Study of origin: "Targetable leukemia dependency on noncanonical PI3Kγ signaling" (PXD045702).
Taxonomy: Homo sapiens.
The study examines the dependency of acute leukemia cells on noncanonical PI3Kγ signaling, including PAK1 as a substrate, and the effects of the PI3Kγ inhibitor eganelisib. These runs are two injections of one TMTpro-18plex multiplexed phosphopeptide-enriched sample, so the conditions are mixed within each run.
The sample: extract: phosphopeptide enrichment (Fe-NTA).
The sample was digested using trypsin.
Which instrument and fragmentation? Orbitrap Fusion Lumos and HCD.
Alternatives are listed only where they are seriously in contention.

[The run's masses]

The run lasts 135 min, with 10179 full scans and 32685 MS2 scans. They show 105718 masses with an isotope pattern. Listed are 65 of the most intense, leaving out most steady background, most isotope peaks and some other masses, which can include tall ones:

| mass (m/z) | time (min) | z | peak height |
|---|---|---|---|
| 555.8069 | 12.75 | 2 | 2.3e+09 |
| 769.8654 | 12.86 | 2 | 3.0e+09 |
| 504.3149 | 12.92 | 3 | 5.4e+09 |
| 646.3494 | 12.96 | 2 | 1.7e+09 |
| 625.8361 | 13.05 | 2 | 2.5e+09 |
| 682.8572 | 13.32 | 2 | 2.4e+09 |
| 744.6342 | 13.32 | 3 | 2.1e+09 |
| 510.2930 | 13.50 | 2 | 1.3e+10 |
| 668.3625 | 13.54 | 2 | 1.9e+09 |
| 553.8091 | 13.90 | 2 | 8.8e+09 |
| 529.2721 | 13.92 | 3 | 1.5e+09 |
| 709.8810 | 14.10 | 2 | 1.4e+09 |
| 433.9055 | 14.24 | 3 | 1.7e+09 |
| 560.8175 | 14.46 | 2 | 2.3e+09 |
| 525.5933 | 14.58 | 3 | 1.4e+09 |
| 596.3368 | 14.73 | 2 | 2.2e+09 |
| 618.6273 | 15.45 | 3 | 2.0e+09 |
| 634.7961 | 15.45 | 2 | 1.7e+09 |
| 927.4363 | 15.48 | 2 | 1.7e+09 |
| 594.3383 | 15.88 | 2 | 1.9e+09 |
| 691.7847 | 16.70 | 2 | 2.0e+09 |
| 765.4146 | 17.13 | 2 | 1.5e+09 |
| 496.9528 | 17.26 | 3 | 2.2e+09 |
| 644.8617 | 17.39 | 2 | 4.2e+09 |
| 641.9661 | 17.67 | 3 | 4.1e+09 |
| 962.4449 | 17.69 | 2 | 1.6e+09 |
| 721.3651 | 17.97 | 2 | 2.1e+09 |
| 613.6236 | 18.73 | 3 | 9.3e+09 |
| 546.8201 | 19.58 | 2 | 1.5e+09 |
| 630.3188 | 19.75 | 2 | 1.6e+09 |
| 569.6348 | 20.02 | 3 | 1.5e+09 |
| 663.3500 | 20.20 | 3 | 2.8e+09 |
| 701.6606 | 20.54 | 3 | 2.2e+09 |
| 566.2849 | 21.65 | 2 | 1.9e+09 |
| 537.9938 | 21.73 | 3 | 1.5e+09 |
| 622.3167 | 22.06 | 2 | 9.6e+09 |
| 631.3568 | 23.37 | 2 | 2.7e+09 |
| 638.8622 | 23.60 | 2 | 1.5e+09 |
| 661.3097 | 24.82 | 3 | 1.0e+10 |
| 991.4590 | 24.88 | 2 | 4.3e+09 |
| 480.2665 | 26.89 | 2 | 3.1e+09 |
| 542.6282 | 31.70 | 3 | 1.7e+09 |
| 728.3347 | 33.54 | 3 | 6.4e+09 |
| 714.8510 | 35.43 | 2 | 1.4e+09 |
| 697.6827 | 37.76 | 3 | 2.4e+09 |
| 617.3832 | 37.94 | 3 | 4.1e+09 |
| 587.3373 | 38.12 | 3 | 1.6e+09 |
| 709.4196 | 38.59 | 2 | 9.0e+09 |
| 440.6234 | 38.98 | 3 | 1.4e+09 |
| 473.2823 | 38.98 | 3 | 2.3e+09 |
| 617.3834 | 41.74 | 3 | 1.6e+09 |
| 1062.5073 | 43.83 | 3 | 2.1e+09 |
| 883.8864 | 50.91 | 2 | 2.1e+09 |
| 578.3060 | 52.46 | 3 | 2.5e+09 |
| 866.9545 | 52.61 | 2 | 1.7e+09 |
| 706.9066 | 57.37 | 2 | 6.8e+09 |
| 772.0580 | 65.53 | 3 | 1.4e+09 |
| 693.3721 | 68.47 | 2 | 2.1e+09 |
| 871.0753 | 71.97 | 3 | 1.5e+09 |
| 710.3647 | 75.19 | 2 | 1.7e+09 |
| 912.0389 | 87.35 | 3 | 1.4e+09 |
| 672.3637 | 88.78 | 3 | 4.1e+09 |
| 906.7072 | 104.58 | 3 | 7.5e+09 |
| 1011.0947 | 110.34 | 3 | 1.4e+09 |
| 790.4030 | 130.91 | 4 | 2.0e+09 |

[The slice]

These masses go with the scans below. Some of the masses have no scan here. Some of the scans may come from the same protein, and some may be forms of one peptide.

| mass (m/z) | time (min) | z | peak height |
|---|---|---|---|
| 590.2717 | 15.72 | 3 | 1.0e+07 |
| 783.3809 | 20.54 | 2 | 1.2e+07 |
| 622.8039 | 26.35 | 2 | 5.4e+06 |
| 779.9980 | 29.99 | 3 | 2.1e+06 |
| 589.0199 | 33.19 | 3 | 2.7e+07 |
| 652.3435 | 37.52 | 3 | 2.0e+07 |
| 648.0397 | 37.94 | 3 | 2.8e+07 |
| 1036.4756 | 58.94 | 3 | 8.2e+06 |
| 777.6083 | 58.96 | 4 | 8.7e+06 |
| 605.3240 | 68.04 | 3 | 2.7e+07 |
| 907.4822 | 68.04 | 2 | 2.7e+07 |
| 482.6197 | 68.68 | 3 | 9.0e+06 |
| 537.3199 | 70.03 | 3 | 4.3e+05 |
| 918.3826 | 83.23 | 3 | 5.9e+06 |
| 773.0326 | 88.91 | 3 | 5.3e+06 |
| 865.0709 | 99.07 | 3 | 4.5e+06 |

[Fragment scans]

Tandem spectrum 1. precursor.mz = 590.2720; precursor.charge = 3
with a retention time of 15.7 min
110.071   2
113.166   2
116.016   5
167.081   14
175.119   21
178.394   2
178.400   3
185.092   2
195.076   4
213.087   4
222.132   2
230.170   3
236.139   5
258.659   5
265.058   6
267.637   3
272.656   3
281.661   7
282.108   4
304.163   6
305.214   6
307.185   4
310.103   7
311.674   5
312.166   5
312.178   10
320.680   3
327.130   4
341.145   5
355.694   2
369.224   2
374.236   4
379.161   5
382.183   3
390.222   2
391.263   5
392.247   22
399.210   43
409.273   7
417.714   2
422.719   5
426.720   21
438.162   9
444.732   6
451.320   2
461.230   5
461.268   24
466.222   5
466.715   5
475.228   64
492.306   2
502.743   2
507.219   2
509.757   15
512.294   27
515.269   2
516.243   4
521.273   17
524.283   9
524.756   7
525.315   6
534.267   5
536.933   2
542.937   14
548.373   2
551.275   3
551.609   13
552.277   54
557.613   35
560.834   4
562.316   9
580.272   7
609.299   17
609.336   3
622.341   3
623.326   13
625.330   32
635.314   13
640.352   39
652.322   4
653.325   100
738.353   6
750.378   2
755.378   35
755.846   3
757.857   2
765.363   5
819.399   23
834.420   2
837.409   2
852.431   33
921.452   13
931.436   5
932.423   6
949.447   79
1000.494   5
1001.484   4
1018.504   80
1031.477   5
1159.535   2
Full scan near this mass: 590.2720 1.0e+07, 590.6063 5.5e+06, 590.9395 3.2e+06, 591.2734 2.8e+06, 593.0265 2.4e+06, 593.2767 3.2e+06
Top hit: [+304.2071]-SC[+57.0215]TPS[+79.9663]PDQISHR
Certainty: 99%
Source protein: Zinc finger CCCH-type antiviral protein 1 (ZC3HAV1, Q7Z2W4)
Labelled peaks: {"175.119": "y1", "312.178": "y2", "399.210": "y3", "512.294": "y4", "640.352": "y5", "320.680": "y5++", "755.378": "y6", "852.431": "y7", "426.720": "y7++", "392.247": "b1", "552.277": "b2", "653.325": "b3", "750.378": "b4", "382.183": "y3-NH3", "622.341": "y5-H2O", "623.326": "y5-NH3", "311.674": "y5-H2O++", "312.166": "y5-NH3++", "738.353": "y6-NH3", "834.420": "y7-H2O", "417.714": "y7-H2O++", "921.452": "y8-H3PO4", "461.230": "y8-H3PO4++", "1018.504": "y9-H3PO4", "509.757": "y9-H3PO4++", "534.267": "b2-H2O", "635.314": "b3-H2O", "819.399": "b5-H3PO4", "1031.477": "b7-H3PO4", "1159.535": "b8-H3PO4", "524.283": "a2", "625.330": "a3", "557.613": "prec-H3PO4+++", "185.092": "PD-CO internal", "213.087": "PD internal", "265.058": "PS[+79.9663] internal", "341.145": "PDQ internal", "110.071": "H immonium", "305.214": "tag ion"}

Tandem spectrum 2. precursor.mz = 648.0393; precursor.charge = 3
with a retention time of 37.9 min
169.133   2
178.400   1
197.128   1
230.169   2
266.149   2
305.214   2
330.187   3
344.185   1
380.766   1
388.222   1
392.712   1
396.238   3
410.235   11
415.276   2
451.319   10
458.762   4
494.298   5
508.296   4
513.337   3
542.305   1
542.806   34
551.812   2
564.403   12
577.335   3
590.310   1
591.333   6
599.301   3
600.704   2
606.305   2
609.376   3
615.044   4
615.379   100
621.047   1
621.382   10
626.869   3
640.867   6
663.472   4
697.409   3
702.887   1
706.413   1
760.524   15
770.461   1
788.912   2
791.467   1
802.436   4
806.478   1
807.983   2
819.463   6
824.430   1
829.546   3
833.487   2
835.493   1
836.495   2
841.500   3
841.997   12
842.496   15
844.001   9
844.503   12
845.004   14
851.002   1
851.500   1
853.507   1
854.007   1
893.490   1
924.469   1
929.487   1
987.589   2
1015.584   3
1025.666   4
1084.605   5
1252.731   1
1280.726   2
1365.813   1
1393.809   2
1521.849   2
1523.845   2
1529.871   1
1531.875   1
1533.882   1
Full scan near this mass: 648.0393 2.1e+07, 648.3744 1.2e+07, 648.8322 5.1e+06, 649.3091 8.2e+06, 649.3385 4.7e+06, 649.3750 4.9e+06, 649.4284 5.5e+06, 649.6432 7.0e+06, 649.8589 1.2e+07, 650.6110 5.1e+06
Top hit: [+304.2071]-RQTEPVS[+79.9663]PVLK[+304.2071]
Certainty: 99%
Source protein: ZZ-type zinc finger-containing protein 3 (ZZZ3, Q8IYH5)
Labelled peaks: {"451.319": "y1", "564.403": "y2", "663.472": "y3", "760.524": "y4", "380.766": "y4++", "819.463": "b4", "410.235": "b4++", "458.762": "b5++", "1015.584": "b6", "508.296": "b6++", "829.546": "y5-H3PO4", "415.276": "y5-H3PO4++", "1025.666": "y7-H3PO4", "513.337": "y7-H3PO4++", "802.436": "b4-NH3", "1084.605": "b7-H3PO4", "542.806": "b7-H3PO4++", "591.333": "b8-H3PO4++", "1280.726": "b9-H3PO4", "640.867": "b9-H3PO4++", "1393.809": "b10-H3PO4", "697.409": "b10-H3PO4++", "791.467": "a4", "987.589": "a6", "615.379": "prec-H3PO4+++", "169.133": "PV-CO internal", "197.128": "PV internal", "305.214": "tag ion"}

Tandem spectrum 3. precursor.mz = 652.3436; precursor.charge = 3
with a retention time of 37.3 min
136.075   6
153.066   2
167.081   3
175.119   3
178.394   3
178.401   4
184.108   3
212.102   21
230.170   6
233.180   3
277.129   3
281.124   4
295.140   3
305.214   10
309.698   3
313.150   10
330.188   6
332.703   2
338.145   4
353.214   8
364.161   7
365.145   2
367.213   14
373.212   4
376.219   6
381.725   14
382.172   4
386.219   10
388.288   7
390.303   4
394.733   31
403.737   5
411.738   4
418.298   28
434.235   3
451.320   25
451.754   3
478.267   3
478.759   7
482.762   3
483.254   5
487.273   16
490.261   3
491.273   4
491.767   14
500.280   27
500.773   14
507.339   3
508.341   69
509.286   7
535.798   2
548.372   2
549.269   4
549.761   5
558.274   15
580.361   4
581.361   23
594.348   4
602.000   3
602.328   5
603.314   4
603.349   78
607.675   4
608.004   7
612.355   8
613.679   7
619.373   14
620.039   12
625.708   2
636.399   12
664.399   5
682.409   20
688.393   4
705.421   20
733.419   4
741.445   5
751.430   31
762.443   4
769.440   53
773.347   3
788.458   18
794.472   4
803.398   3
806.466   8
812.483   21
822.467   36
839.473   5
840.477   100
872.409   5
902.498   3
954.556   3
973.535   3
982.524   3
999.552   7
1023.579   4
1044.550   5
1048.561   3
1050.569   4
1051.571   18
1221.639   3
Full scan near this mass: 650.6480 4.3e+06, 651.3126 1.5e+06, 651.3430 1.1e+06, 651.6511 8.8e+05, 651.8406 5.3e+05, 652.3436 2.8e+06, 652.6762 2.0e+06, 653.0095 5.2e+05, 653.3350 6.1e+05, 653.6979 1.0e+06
Top hit: [+304.2071]-LYTSAPNTS[+79.9663]QGK[+304.2071]
Certainty: 99%
Source protein: Deoxynucleotidyltransferase terminal-interacting protein 2 (DNTTIP2, Q5QJE6)
Labelled peaks: {"451.320": "y1", "508.341": "y2", "636.399": "y3", "803.398": "y4", "558.274": "y7++", "418.298": "b1", "581.361": "b2", "682.409": "b3", "769.440": "b4", "840.477": "b5", "1051.571": "b7", "619.373": "y3-NH3", "705.421": "y4-H3PO4", "353.214": "y4-H3PO4++", "806.466": "y5-H3PO4", "403.737": "y5-H3PO4++", "509.286": "y7-H3PO4++", "549.269": "y7-H2O++", "549.761": "y7-NH3++", "664.399": "b3-H2O", "751.430": "b4-H2O", "822.467": "b5-H2O", "1221.639": "b9-H3PO4", "390.303": "a1", "741.445": "a4", "812.483": "a5", "1023.579": "a7", "184.108": "PN-CO internal", "212.102": "PN internal", "295.140": "PNT-H2O internal", "313.150": "PNT internal", "136.075": "Y immonium", "305.214": "tag ion"}

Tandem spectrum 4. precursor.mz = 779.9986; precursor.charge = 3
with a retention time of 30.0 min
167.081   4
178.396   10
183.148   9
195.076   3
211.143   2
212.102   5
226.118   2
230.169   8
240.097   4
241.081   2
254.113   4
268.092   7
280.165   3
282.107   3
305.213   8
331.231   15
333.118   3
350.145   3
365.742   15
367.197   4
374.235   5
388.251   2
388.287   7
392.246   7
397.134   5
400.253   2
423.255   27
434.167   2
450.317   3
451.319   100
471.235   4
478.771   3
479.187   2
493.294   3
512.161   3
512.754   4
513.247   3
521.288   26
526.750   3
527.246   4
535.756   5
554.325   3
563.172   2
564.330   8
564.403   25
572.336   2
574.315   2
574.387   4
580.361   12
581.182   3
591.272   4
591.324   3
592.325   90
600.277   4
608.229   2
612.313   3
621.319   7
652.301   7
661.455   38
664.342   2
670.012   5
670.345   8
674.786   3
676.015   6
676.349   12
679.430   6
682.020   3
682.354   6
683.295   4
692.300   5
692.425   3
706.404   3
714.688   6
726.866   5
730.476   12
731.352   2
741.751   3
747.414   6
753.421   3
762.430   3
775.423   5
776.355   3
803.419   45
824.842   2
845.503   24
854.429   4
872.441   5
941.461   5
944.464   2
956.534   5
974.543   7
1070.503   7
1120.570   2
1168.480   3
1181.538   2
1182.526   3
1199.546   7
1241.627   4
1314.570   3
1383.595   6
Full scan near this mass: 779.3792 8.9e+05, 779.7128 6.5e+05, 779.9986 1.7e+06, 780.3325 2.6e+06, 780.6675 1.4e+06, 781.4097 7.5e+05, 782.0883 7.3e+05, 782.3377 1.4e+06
Top hit: [+304.2071]-SEAPNS[+79.9663]S[+79.9663]EEDS[+79.9663]PIK[+304.2071]
Certainty: 95%
Source protein: ZZ-type zinc finger-containing protein 3 (ZZZ3, Q8IYH5)
Labelled peaks: {"451.319": "y1", "564.403": "y2", "661.455": "y3", "331.231": "y3++", "392.246": "b1", "521.288": "b2", "592.325": "b3", "803.419": "b5", "730.476": "y4-H3PO4", "365.742": "y4-H3PO4++", "845.503": "y5-H3PO4", "423.255": "y5-H3PO4++", "974.543": "y6-H3PO4", "824.842": "y11-H3PO4++", "574.315": "b3-H2O", "872.441": "b6-H3PO4", "1168.480": "b8-H3PO4", "493.294": "a2", "564.330": "a3", "775.423": "a5", "183.148": "PI-CO internal", "211.143": "PI internal", "212.102": "PN internal", "305.213": "tag ion"}

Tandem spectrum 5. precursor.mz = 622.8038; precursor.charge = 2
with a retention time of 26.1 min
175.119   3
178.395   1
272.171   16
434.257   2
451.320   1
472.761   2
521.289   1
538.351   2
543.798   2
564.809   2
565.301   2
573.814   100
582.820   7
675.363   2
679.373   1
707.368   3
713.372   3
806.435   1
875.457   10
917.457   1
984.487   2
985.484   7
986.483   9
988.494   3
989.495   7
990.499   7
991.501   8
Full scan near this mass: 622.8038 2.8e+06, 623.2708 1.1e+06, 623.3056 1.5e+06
Top hit: [+304.2071]-ESWVS[+79.9663]PR
Certainty: 99%
Source protein: ZZ-type zinc finger-containing protein 3 (ZZZ3, Q8IYH5)
Labelled peaks: {"175.119": "y1", "272.171": "y2", "434.257": "b1", "521.289": "b2", "707.368": "b3", "806.435": "b4", "713.372": "y6-H3PO4", "875.457": "b5-H3PO4", "679.373": "a3", "573.814": "prec-H3PO4++"}

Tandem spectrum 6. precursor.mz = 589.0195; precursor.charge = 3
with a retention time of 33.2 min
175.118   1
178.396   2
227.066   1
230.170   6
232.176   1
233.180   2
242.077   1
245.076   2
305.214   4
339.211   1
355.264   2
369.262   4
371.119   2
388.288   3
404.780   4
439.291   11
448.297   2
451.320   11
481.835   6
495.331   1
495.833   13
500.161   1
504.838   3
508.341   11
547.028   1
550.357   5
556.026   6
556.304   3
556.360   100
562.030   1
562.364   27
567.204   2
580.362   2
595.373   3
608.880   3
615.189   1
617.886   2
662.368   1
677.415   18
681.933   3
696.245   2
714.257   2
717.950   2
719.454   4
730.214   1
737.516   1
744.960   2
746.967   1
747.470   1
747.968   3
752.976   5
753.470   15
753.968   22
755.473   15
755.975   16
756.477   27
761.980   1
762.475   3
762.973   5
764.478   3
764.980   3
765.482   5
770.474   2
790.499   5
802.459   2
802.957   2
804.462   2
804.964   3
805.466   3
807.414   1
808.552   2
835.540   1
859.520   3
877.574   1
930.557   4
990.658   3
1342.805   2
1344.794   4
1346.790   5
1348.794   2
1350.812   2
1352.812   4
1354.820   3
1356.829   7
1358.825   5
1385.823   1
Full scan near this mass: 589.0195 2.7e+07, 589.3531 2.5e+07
Top hit: [+304.2071]-K[+304.2071]AS[+79.9663]LPEK[+304.2071]
Certainty: 99%
Source protein: Cysteinyl leukotriene receptor 1 (CYSLTR1, Q9Y271)
Labelled peaks: {"451.320": "y1", "580.362": "y2", "677.415": "y3", "339.211": "y3++", "790.499": "y4", "737.516": "b1", "369.262": "b1++", "808.552": "b2", "404.780": "b2++", "859.520": "y5-H3PO4", "930.557": "y6-H3PO4", "877.574": "b3-H3PO4", "439.291": "b3-H3PO4++", "990.658": "b4-H3PO4", "495.833": "b4-H3PO4++", "608.880": "b6-H3PO4++", "556.360": "prec-H3PO4+++", "305.214": "tag ion"}

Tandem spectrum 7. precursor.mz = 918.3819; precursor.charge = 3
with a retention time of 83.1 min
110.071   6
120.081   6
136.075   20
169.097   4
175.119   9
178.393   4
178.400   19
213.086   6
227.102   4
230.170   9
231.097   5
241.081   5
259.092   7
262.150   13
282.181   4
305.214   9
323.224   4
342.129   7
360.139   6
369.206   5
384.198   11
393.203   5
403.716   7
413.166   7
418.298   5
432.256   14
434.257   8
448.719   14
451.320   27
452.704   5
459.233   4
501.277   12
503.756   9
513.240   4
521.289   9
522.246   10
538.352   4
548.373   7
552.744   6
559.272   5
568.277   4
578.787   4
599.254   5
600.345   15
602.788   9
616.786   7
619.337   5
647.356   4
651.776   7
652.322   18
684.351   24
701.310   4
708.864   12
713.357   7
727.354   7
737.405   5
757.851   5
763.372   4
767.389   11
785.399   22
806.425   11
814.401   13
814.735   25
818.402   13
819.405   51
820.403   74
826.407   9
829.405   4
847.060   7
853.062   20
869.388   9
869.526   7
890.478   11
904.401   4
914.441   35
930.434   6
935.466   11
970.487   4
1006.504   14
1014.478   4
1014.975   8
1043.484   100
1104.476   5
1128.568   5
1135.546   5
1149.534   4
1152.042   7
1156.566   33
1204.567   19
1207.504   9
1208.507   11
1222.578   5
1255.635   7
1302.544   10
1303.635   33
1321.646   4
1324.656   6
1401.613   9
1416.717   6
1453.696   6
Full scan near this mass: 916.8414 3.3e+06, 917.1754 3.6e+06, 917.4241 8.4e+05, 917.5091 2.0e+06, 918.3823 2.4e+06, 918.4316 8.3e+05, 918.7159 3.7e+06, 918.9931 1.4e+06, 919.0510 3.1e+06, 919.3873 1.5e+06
Top hit: [+304.2071]-ESYTEEIVS[+79.9663]EAES[+79.9663]HVS[+79.9663]GISR
Certainty: 98%
Source protein: Deoxynucleotidyltransferase terminal-interacting protein 2 (DNTTIP2, Q5QJE6)
Labelled peaks: {"175.119": "y1", "262.150": "y2", "432.256": "y4", "599.254": "y5", "434.257": "b1", "521.289": "b2", "684.351": "b3", "785.399": "b4", "914.441": "b5", "1043.484": "b6", "1156.566": "b7", "1255.635": "b8", "501.277": "y5-H3PO4", "600.345": "y6-H3PO4", "737.405": "y7-H3PO4", "369.206": "y7-H3PO4++", "904.401": "y8-H3PO4", "452.704": "y8-H3PO4++", "1104.476": "y10-H3PO4", "552.744": "y10-H3PO4++", "767.389": "b4-H2O", "1324.656": "b9-H3PO4", "1453.696": "b10-H3PO4", "1128.568": "a7", "342.129": "TEE-H2O internal", "360.139": "TEE internal", "110.071": "H immonium", "136.075": "Y immonium", "305.214": "tag ion"}

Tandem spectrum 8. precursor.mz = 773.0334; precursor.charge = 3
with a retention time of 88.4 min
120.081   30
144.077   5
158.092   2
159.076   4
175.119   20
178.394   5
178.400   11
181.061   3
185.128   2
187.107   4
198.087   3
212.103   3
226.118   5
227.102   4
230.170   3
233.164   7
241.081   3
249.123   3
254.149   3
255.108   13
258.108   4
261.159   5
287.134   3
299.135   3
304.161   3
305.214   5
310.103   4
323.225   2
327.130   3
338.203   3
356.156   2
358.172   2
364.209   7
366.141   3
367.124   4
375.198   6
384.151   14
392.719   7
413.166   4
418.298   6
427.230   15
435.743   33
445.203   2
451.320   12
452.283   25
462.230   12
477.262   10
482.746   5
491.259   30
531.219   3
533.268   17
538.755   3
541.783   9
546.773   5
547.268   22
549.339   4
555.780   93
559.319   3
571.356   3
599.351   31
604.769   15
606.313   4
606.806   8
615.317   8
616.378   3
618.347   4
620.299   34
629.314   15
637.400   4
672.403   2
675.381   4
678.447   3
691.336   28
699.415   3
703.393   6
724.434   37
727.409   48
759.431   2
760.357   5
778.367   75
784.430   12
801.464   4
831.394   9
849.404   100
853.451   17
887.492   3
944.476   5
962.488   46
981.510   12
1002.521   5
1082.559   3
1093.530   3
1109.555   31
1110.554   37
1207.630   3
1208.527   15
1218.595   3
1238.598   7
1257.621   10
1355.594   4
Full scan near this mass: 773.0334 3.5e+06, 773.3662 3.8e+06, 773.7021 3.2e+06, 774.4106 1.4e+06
Top hit: [+304.2071]-FFQGS[+79.9663]QEFLASASASAER
Certainty: 99%
Source protein: Zinc finger CCCH-type antiviral protein 1 (ZC3HAV1, Q7Z2W4)
Labelled peaks: {"175.119": "y1", "304.161": "y2", "375.198": "y3", "462.230": "y4", "533.268": "y5", "620.299": "y6", "691.336": "y7", "778.367": "y8", "849.404": "y9", "962.488": "y10", "1109.555": "y11", "1238.598": "y12", "452.283": "b1", "599.351": "b2", "727.409": "b3", "784.430": "b4", "1208.527": "b7", "1355.594": "b8", "158.092": "y1-NH3", "287.134": "y2-NH3", "358.172": "y3-NH3", "445.203": "y4-NH3", "760.357": "y8-H2O", "831.394": "y9-H2O", "944.476": "y10-H2O", "546.773": "y11-NH3++", "853.451": "b5-H3PO4", "981.510": "b6-H3PO4", "1110.554": "b7-H3PO4", "1257.621": "b8-H3PO4", "571.356": "a2", "699.415": "a3", "159.076": "AS internal", "185.128": "LA internal", "233.164": "FL-CO internal", "258.108": "QE internal", "261.159": "FL internal", "120.081": "F immonium", "305.214": "tag ion"}

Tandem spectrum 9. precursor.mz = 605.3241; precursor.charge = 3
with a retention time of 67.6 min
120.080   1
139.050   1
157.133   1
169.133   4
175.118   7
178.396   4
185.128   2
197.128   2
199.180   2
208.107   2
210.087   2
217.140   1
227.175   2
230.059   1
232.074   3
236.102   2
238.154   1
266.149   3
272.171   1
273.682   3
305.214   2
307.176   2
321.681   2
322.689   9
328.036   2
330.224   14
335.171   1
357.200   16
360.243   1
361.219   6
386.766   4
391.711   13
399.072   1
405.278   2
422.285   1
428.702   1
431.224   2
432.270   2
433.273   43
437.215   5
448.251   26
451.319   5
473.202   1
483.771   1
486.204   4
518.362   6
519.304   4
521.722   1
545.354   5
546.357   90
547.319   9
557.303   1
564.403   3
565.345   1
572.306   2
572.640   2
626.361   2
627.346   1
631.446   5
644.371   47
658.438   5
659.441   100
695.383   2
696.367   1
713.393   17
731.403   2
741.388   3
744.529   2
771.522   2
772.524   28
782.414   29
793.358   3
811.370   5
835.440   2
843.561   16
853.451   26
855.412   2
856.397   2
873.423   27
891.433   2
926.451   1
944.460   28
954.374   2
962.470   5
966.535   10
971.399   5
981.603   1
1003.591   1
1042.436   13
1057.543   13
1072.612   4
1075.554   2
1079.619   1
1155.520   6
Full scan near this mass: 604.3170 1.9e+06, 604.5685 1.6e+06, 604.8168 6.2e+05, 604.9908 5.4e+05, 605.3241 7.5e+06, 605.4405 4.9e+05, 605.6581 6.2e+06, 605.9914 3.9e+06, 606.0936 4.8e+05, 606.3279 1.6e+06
Top hit: [+304.2071]-QILIAC[+57.0215]S[+79.9663]PVSSVR
Certainty: 99%
Source protein: Deoxynucleotidyltransferase terminal-interacting protein 2 (DNTTIP2, Q5QJE6)
Labelled peaks: {"175.118": "y1", "361.219": "y3", "448.251": "y4", "547.319": "y5", "644.371": "y6", "322.689": "y6++", "811.370": "y7", "971.399": "y8", "486.204": "y8++", "1042.436": "y9", "521.722": "y9++", "1155.520": "y10", "433.273": "b1", "546.357": "b2", "659.441": "b3", "772.524": "b4", "843.561": "b5", "1003.591": "b6", "431.224": "y4-NH3", "626.361": "y6-H2O", "627.346": "y6-NH3", "713.393": "y7-H3PO4", "793.358": "y7-H2O", "357.200": "y7-H3PO4++", "873.423": "y8-H3PO4", "954.374": "y8-NH3", "437.215": "y8-H3PO4++", "944.460": "y9-H3PO4", "1057.543": "y10-H3PO4", "1072.612": "b7-H3PO4", "405.278": "a1", "518.362": "a2", "631.446": "a3", "744.529": "a4", "157.133": "IA-CO internal", "169.133": "PV-CO internal", "185.128": "IA internal", "197.128": "PV internal", "199.180": "IL-CO internal", "227.175": "IL internal", "232.074": "AC[+57.0215] internal", "328.036": "C[+57.0215]S[+79.9663] internal", "399.072": "AC[+57.0215]S[+79.9663] internal", "305.214": "tag ion"}

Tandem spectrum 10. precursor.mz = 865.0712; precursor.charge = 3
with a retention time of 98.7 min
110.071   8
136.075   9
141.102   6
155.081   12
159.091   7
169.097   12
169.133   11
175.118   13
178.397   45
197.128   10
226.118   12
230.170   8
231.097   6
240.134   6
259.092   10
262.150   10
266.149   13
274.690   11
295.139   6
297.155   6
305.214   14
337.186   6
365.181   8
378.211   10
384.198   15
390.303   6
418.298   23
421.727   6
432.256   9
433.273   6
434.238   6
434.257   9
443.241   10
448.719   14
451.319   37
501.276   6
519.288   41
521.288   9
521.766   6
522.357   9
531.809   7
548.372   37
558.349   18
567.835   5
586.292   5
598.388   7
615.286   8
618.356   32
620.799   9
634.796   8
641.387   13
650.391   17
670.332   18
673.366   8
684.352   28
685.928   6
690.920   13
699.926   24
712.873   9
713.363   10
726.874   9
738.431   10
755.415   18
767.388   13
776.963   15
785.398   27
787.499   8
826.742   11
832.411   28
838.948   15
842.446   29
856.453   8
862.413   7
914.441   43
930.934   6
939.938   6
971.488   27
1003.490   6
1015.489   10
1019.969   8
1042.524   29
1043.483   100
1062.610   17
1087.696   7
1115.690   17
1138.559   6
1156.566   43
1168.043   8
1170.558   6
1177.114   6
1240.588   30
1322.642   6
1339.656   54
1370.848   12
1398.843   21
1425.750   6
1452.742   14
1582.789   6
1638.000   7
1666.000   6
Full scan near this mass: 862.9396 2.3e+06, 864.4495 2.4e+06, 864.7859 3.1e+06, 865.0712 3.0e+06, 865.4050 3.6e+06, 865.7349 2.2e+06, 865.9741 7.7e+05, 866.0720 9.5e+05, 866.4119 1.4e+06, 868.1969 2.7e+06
Compared with scan 7, this peptide measures about 159.93 Da lighter. The peaks in common include scan 7's b3, b4, b5, b6, b7, y1, y2 and y4.
Top hit: [+304.2071]-ESYTEEIVS[+79.9663]EAESHVSGISR
Certainty: 99%
Source protein: Deoxynucleotidyltransferase terminal-interacting protein 2 (DNTTIP2, Q5QJE6)
Labelled peaks: {"175.118": "y1", "262.150": "y2", "432.256": "y4", "519.288": "y5", "618.356": "y6", "755.415": "y7", "378.211": "y7++", "842.446": "y8", "421.727": "y8++", "971.488": "y9", "1042.524": "y10", "521.766": "y10++", "586.292": "y11++", "434.257": "b1", "521.288": "b2", "684.352": "b3", "785.398": "b4", "914.441": "b5", "1043.483": "b6", "1156.566": "b7", "501.276": "y5-H2O", "1240.588": "y12-H3PO4", "620.799": "y12-H3PO4++", "1339.656": "y13-H3PO4", "670.332": "y13-H3PO4++", "1452.742": "y14-H3PO4", "726.874": "y14-H3PO4++", "767.388": "b4-H2O", "1138.559": "b7-H2O", "1015.489": "a6", "832.411": "prec-H3PO4+++", "231.097": "TE internal", "259.092": "EE internal", "110.071": "H immonium", "136.075": "Y immonium", "305.214": "tag ion"}

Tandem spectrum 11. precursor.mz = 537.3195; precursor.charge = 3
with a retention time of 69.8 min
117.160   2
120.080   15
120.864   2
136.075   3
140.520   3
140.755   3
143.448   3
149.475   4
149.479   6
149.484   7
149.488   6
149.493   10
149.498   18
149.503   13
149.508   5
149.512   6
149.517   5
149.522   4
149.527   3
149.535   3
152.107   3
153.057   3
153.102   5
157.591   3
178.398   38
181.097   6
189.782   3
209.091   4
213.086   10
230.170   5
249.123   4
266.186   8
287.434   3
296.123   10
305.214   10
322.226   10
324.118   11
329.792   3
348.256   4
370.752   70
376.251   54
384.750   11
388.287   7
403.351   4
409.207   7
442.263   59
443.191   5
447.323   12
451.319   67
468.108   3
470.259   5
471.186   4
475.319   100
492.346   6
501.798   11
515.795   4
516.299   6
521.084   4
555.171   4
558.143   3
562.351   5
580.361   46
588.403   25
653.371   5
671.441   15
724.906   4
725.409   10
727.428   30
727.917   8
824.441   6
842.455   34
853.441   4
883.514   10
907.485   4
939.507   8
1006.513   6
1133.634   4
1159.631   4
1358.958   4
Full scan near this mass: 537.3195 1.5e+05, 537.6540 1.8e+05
Top hit: [+304.2071]-AVIT[-18.0106]PDFEK[+304.2071]
Certainty: 90%
Source protein: Deoxynucleotidyltransferase terminal-interacting protein 2 (DNTTIP2, Q5QJE6)
Labelled peaks: {"451.319": "y1", "580.361": "y2", "727.428": "y3", "842.455": "y4", "939.507": "y5", "470.259": "y5++", "376.251": "b1", "475.319": "b2", "588.403": "b3", "671.441": "b4", "883.514": "b6", "1159.631": "b8", "562.351": "y2-H2O", "824.441": "y4-H2O", "348.256": "a1", "447.323": "a2", "153.102": "T[-18.0106]P-CO internal", "181.097": "T[-18.0106]P internal", "213.086": "PD internal", "296.123": "T[-18.0106]PD internal", "409.207": "IT[-18.0106]PD internal", "443.191": "T[-18.0106]PDF internal", "120.080": "F immonium", "305.214": "tag ion"}

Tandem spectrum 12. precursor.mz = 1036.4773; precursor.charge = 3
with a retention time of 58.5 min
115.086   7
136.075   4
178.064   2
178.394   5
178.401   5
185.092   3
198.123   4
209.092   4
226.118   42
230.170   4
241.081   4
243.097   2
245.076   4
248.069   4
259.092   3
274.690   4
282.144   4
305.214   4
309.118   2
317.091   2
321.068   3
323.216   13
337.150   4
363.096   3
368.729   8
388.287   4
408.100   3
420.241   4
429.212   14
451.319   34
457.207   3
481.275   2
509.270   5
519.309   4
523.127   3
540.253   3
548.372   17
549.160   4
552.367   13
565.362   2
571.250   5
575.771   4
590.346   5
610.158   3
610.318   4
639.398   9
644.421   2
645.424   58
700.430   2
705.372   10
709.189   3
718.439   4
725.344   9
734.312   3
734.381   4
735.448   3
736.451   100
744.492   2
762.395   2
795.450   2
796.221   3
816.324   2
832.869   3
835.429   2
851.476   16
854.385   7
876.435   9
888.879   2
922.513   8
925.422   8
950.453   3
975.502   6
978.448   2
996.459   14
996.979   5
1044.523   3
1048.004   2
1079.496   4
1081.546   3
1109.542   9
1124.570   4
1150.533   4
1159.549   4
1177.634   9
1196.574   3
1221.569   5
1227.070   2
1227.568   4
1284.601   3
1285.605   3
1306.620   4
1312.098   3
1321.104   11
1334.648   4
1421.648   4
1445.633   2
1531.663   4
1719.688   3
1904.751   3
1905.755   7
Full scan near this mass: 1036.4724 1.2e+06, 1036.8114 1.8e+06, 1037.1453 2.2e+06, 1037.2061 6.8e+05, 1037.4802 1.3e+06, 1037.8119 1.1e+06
Top hit: [+42.0106]-AEPQPPSGGLTDEAALSC[+57.0215]C[+57.0215]SDADPSTK[+304.2071]
Certainty: 90%
Source protein: Lactoylglutathione lyase (GLO1, Q04760)
Labelled peaks: {"451.319": "y1", "552.367": "y2", "639.398": "y3", "736.451": "y4", "368.729": "y4++", "851.476": "y5", "922.513": "y6", "1124.570": "y8", "1284.601": "y9", "1531.663": "y11", "243.097": "b2", "718.439": "y4-H2O", "1312.098": "y23-NH3++", "282.144": "PPS internal", "363.096": "C[+57.0215]SD internal", "408.100": "SC[+57.0215]C[+57.0215] internal", "509.270": "PPSGGL internal", "523.127": "C[+57.0215]C[+57.0215]SD internal", "305.214": "tag ion", "1285.605": "y9 isotope"}

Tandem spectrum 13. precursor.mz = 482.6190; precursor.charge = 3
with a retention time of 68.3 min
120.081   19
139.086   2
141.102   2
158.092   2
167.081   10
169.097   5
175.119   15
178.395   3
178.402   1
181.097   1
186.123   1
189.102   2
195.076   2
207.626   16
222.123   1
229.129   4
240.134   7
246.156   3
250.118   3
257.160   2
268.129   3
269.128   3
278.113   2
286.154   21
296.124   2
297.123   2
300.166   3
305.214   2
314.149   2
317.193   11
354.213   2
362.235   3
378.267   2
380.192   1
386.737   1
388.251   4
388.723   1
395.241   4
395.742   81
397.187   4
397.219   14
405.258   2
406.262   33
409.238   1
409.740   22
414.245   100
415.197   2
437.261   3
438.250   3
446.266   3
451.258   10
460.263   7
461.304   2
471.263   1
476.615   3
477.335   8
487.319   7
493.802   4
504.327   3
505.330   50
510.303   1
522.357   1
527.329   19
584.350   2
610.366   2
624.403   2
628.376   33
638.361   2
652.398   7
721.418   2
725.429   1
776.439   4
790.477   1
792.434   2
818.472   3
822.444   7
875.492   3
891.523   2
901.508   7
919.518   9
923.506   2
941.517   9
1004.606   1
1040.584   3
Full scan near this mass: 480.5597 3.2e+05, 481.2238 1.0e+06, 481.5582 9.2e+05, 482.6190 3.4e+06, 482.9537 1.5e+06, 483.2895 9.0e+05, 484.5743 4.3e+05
Top hit: [+304.2071]-TVFS[-18.0106]PTLPAAR
Certainty: 90%
Source protein: Zinc finger CCCH-type antiviral protein 1 (ZC3HAV1, Q7Z2W4)
Labelled peaks: {"175.119": "y1", "246.156": "y2", "317.193": "y3", "414.245": "y4", "207.626": "y4++", "527.329": "y5", "628.376": "y6", "725.429": "y7", "941.517": "y9", "471.263": "y9++", "1040.584": "y10", "406.262": "b1", "505.330": "b2", "652.398": "b3", "721.418": "b4", "818.472": "b5", "919.518": "b6", "158.092": "y1-NH3", "229.129": "y2-NH3", "300.166": "y3-NH3", "397.219": "y4-NH3", "510.303": "y5-NH3", "610.366": "y6-H2O", "354.213": "y7-H2O++", "776.439": "y8-H2O", "388.723": "y8-H2O++", "923.506": "y9-H2O", "487.319": "b2-H2O", "901.508": "b6-H2O", "378.267": "a1", "477.335": "a2", "624.403": "a3", "790.477": "a5", "891.523": "a6", "476.615": "prec-H2O+++", "139.086": "S[-18.0106]P-CO internal", "141.102": "PA-CO internal", "167.081": "S[-18.0106]P internal", "169.097": "PA internal", "240.134": "PAA internal", "250.118": "S[-18.0106]PT-H2O internal", "268.129": "S[-18.0106]PT internal", "314.149": "FS[-18.0106]P internal", "415.197": "FS[-18.0106]PT internal", "120.081": "F immonium", "305.214": "tag ion"}

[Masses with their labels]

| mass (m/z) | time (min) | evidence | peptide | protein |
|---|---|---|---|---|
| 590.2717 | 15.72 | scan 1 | [+304.2071]-SC[+57.0215]TPS[+79.9663]PDQISHR | ZC3HAV1 |
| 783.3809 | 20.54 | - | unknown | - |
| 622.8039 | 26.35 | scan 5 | [+304.2071]-ESWVS[+79.9663]PR | ZZZ3 |
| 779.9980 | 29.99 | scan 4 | [+304.2071]-SEAPNS[+79.9663]S[+79.9663]EEDS[+79.9663]PIK[+304.2071] | ZZZ3 |
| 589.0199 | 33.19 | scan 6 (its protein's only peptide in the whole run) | [+304.2071]-K[+304.2071]AS[+79.9663]LPEK[+304.2071] | CYSLTR1 (rests on one peptide) |
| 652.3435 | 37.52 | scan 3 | [+304.2071]-LYTSAPNTS[+79.9663]QGK[+304.2071] | DNTTIP2 |
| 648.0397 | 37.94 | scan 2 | [+304.2071]-RQTEPVS[+79.9663]PVLK[+304.2071] | ZZZ3 |
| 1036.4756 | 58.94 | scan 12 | [+42.0106]-AEPQPPSGGLTDEAALSC[+57.0215]C[+57.0215]SDADPSTK[+304.2071] | GLO1 |
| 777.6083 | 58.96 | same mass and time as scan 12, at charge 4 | [+42.0106]-AEPQPPSGGLTDEAALSC[+57.0215]C[+57.0215]SDADPSTK[+304.2071] | GLO1 |
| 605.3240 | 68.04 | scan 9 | [+304.2071]-QILIAC[+57.0215]S[+79.9663]PVSSVR | DNTTIP2 |
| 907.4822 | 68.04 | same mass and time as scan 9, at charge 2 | [+304.2071]-QILIAC[+57.0215]S[+79.9663]PVSSVR | DNTTIP2 |
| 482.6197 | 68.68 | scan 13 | [+304.2071]-TVFS[-18.0106]PTLPAAR | ZC3HAV1 |
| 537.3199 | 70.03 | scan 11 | [+304.2071]-AVIT[-18.0106]PDFEK[+304.2071] | DNTTIP2 |
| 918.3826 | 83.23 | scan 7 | [+304.2071]-ESYTEEIVS[+79.9663]EAES[+79.9663]HVS[+79.9663]GISR | DNTTIP2 |
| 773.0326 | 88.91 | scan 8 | [+304.2071]-FFQGS[+79.9663]QEFLASASASAER | ZC3HAV1 |
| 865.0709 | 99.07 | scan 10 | [+304.2071]-ESYTEEIVS[+79.9663]EAESHVSGISR | DNTTIP2 |

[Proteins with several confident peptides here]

- Scans 1, 8 and 13: 3 peptides of Zinc finger CCCH-type antiviral protein 1 (ZC3HAV1, Q7Z2W4). These scans cover residues 253-282 and 375-385 of its 902 residues.
- Scans 2, 4 and 5: 3 peptides of ZZ-type zinc finger-containing protein 3 (ZZZ3, Q8IYH5). These scans cover residues 78-84, 107-117 and 125-138 of its 903 residues.
- Scans 3, 7, 9, 10 and 11: 4 peptides of Deoxynucleotidyltransferase terminal-interacting protein 2 (DNTTIP2, Q5QJE6). These scans cover residues 111-123, 133-152, 426-437 and 607-615 of its 756 residues.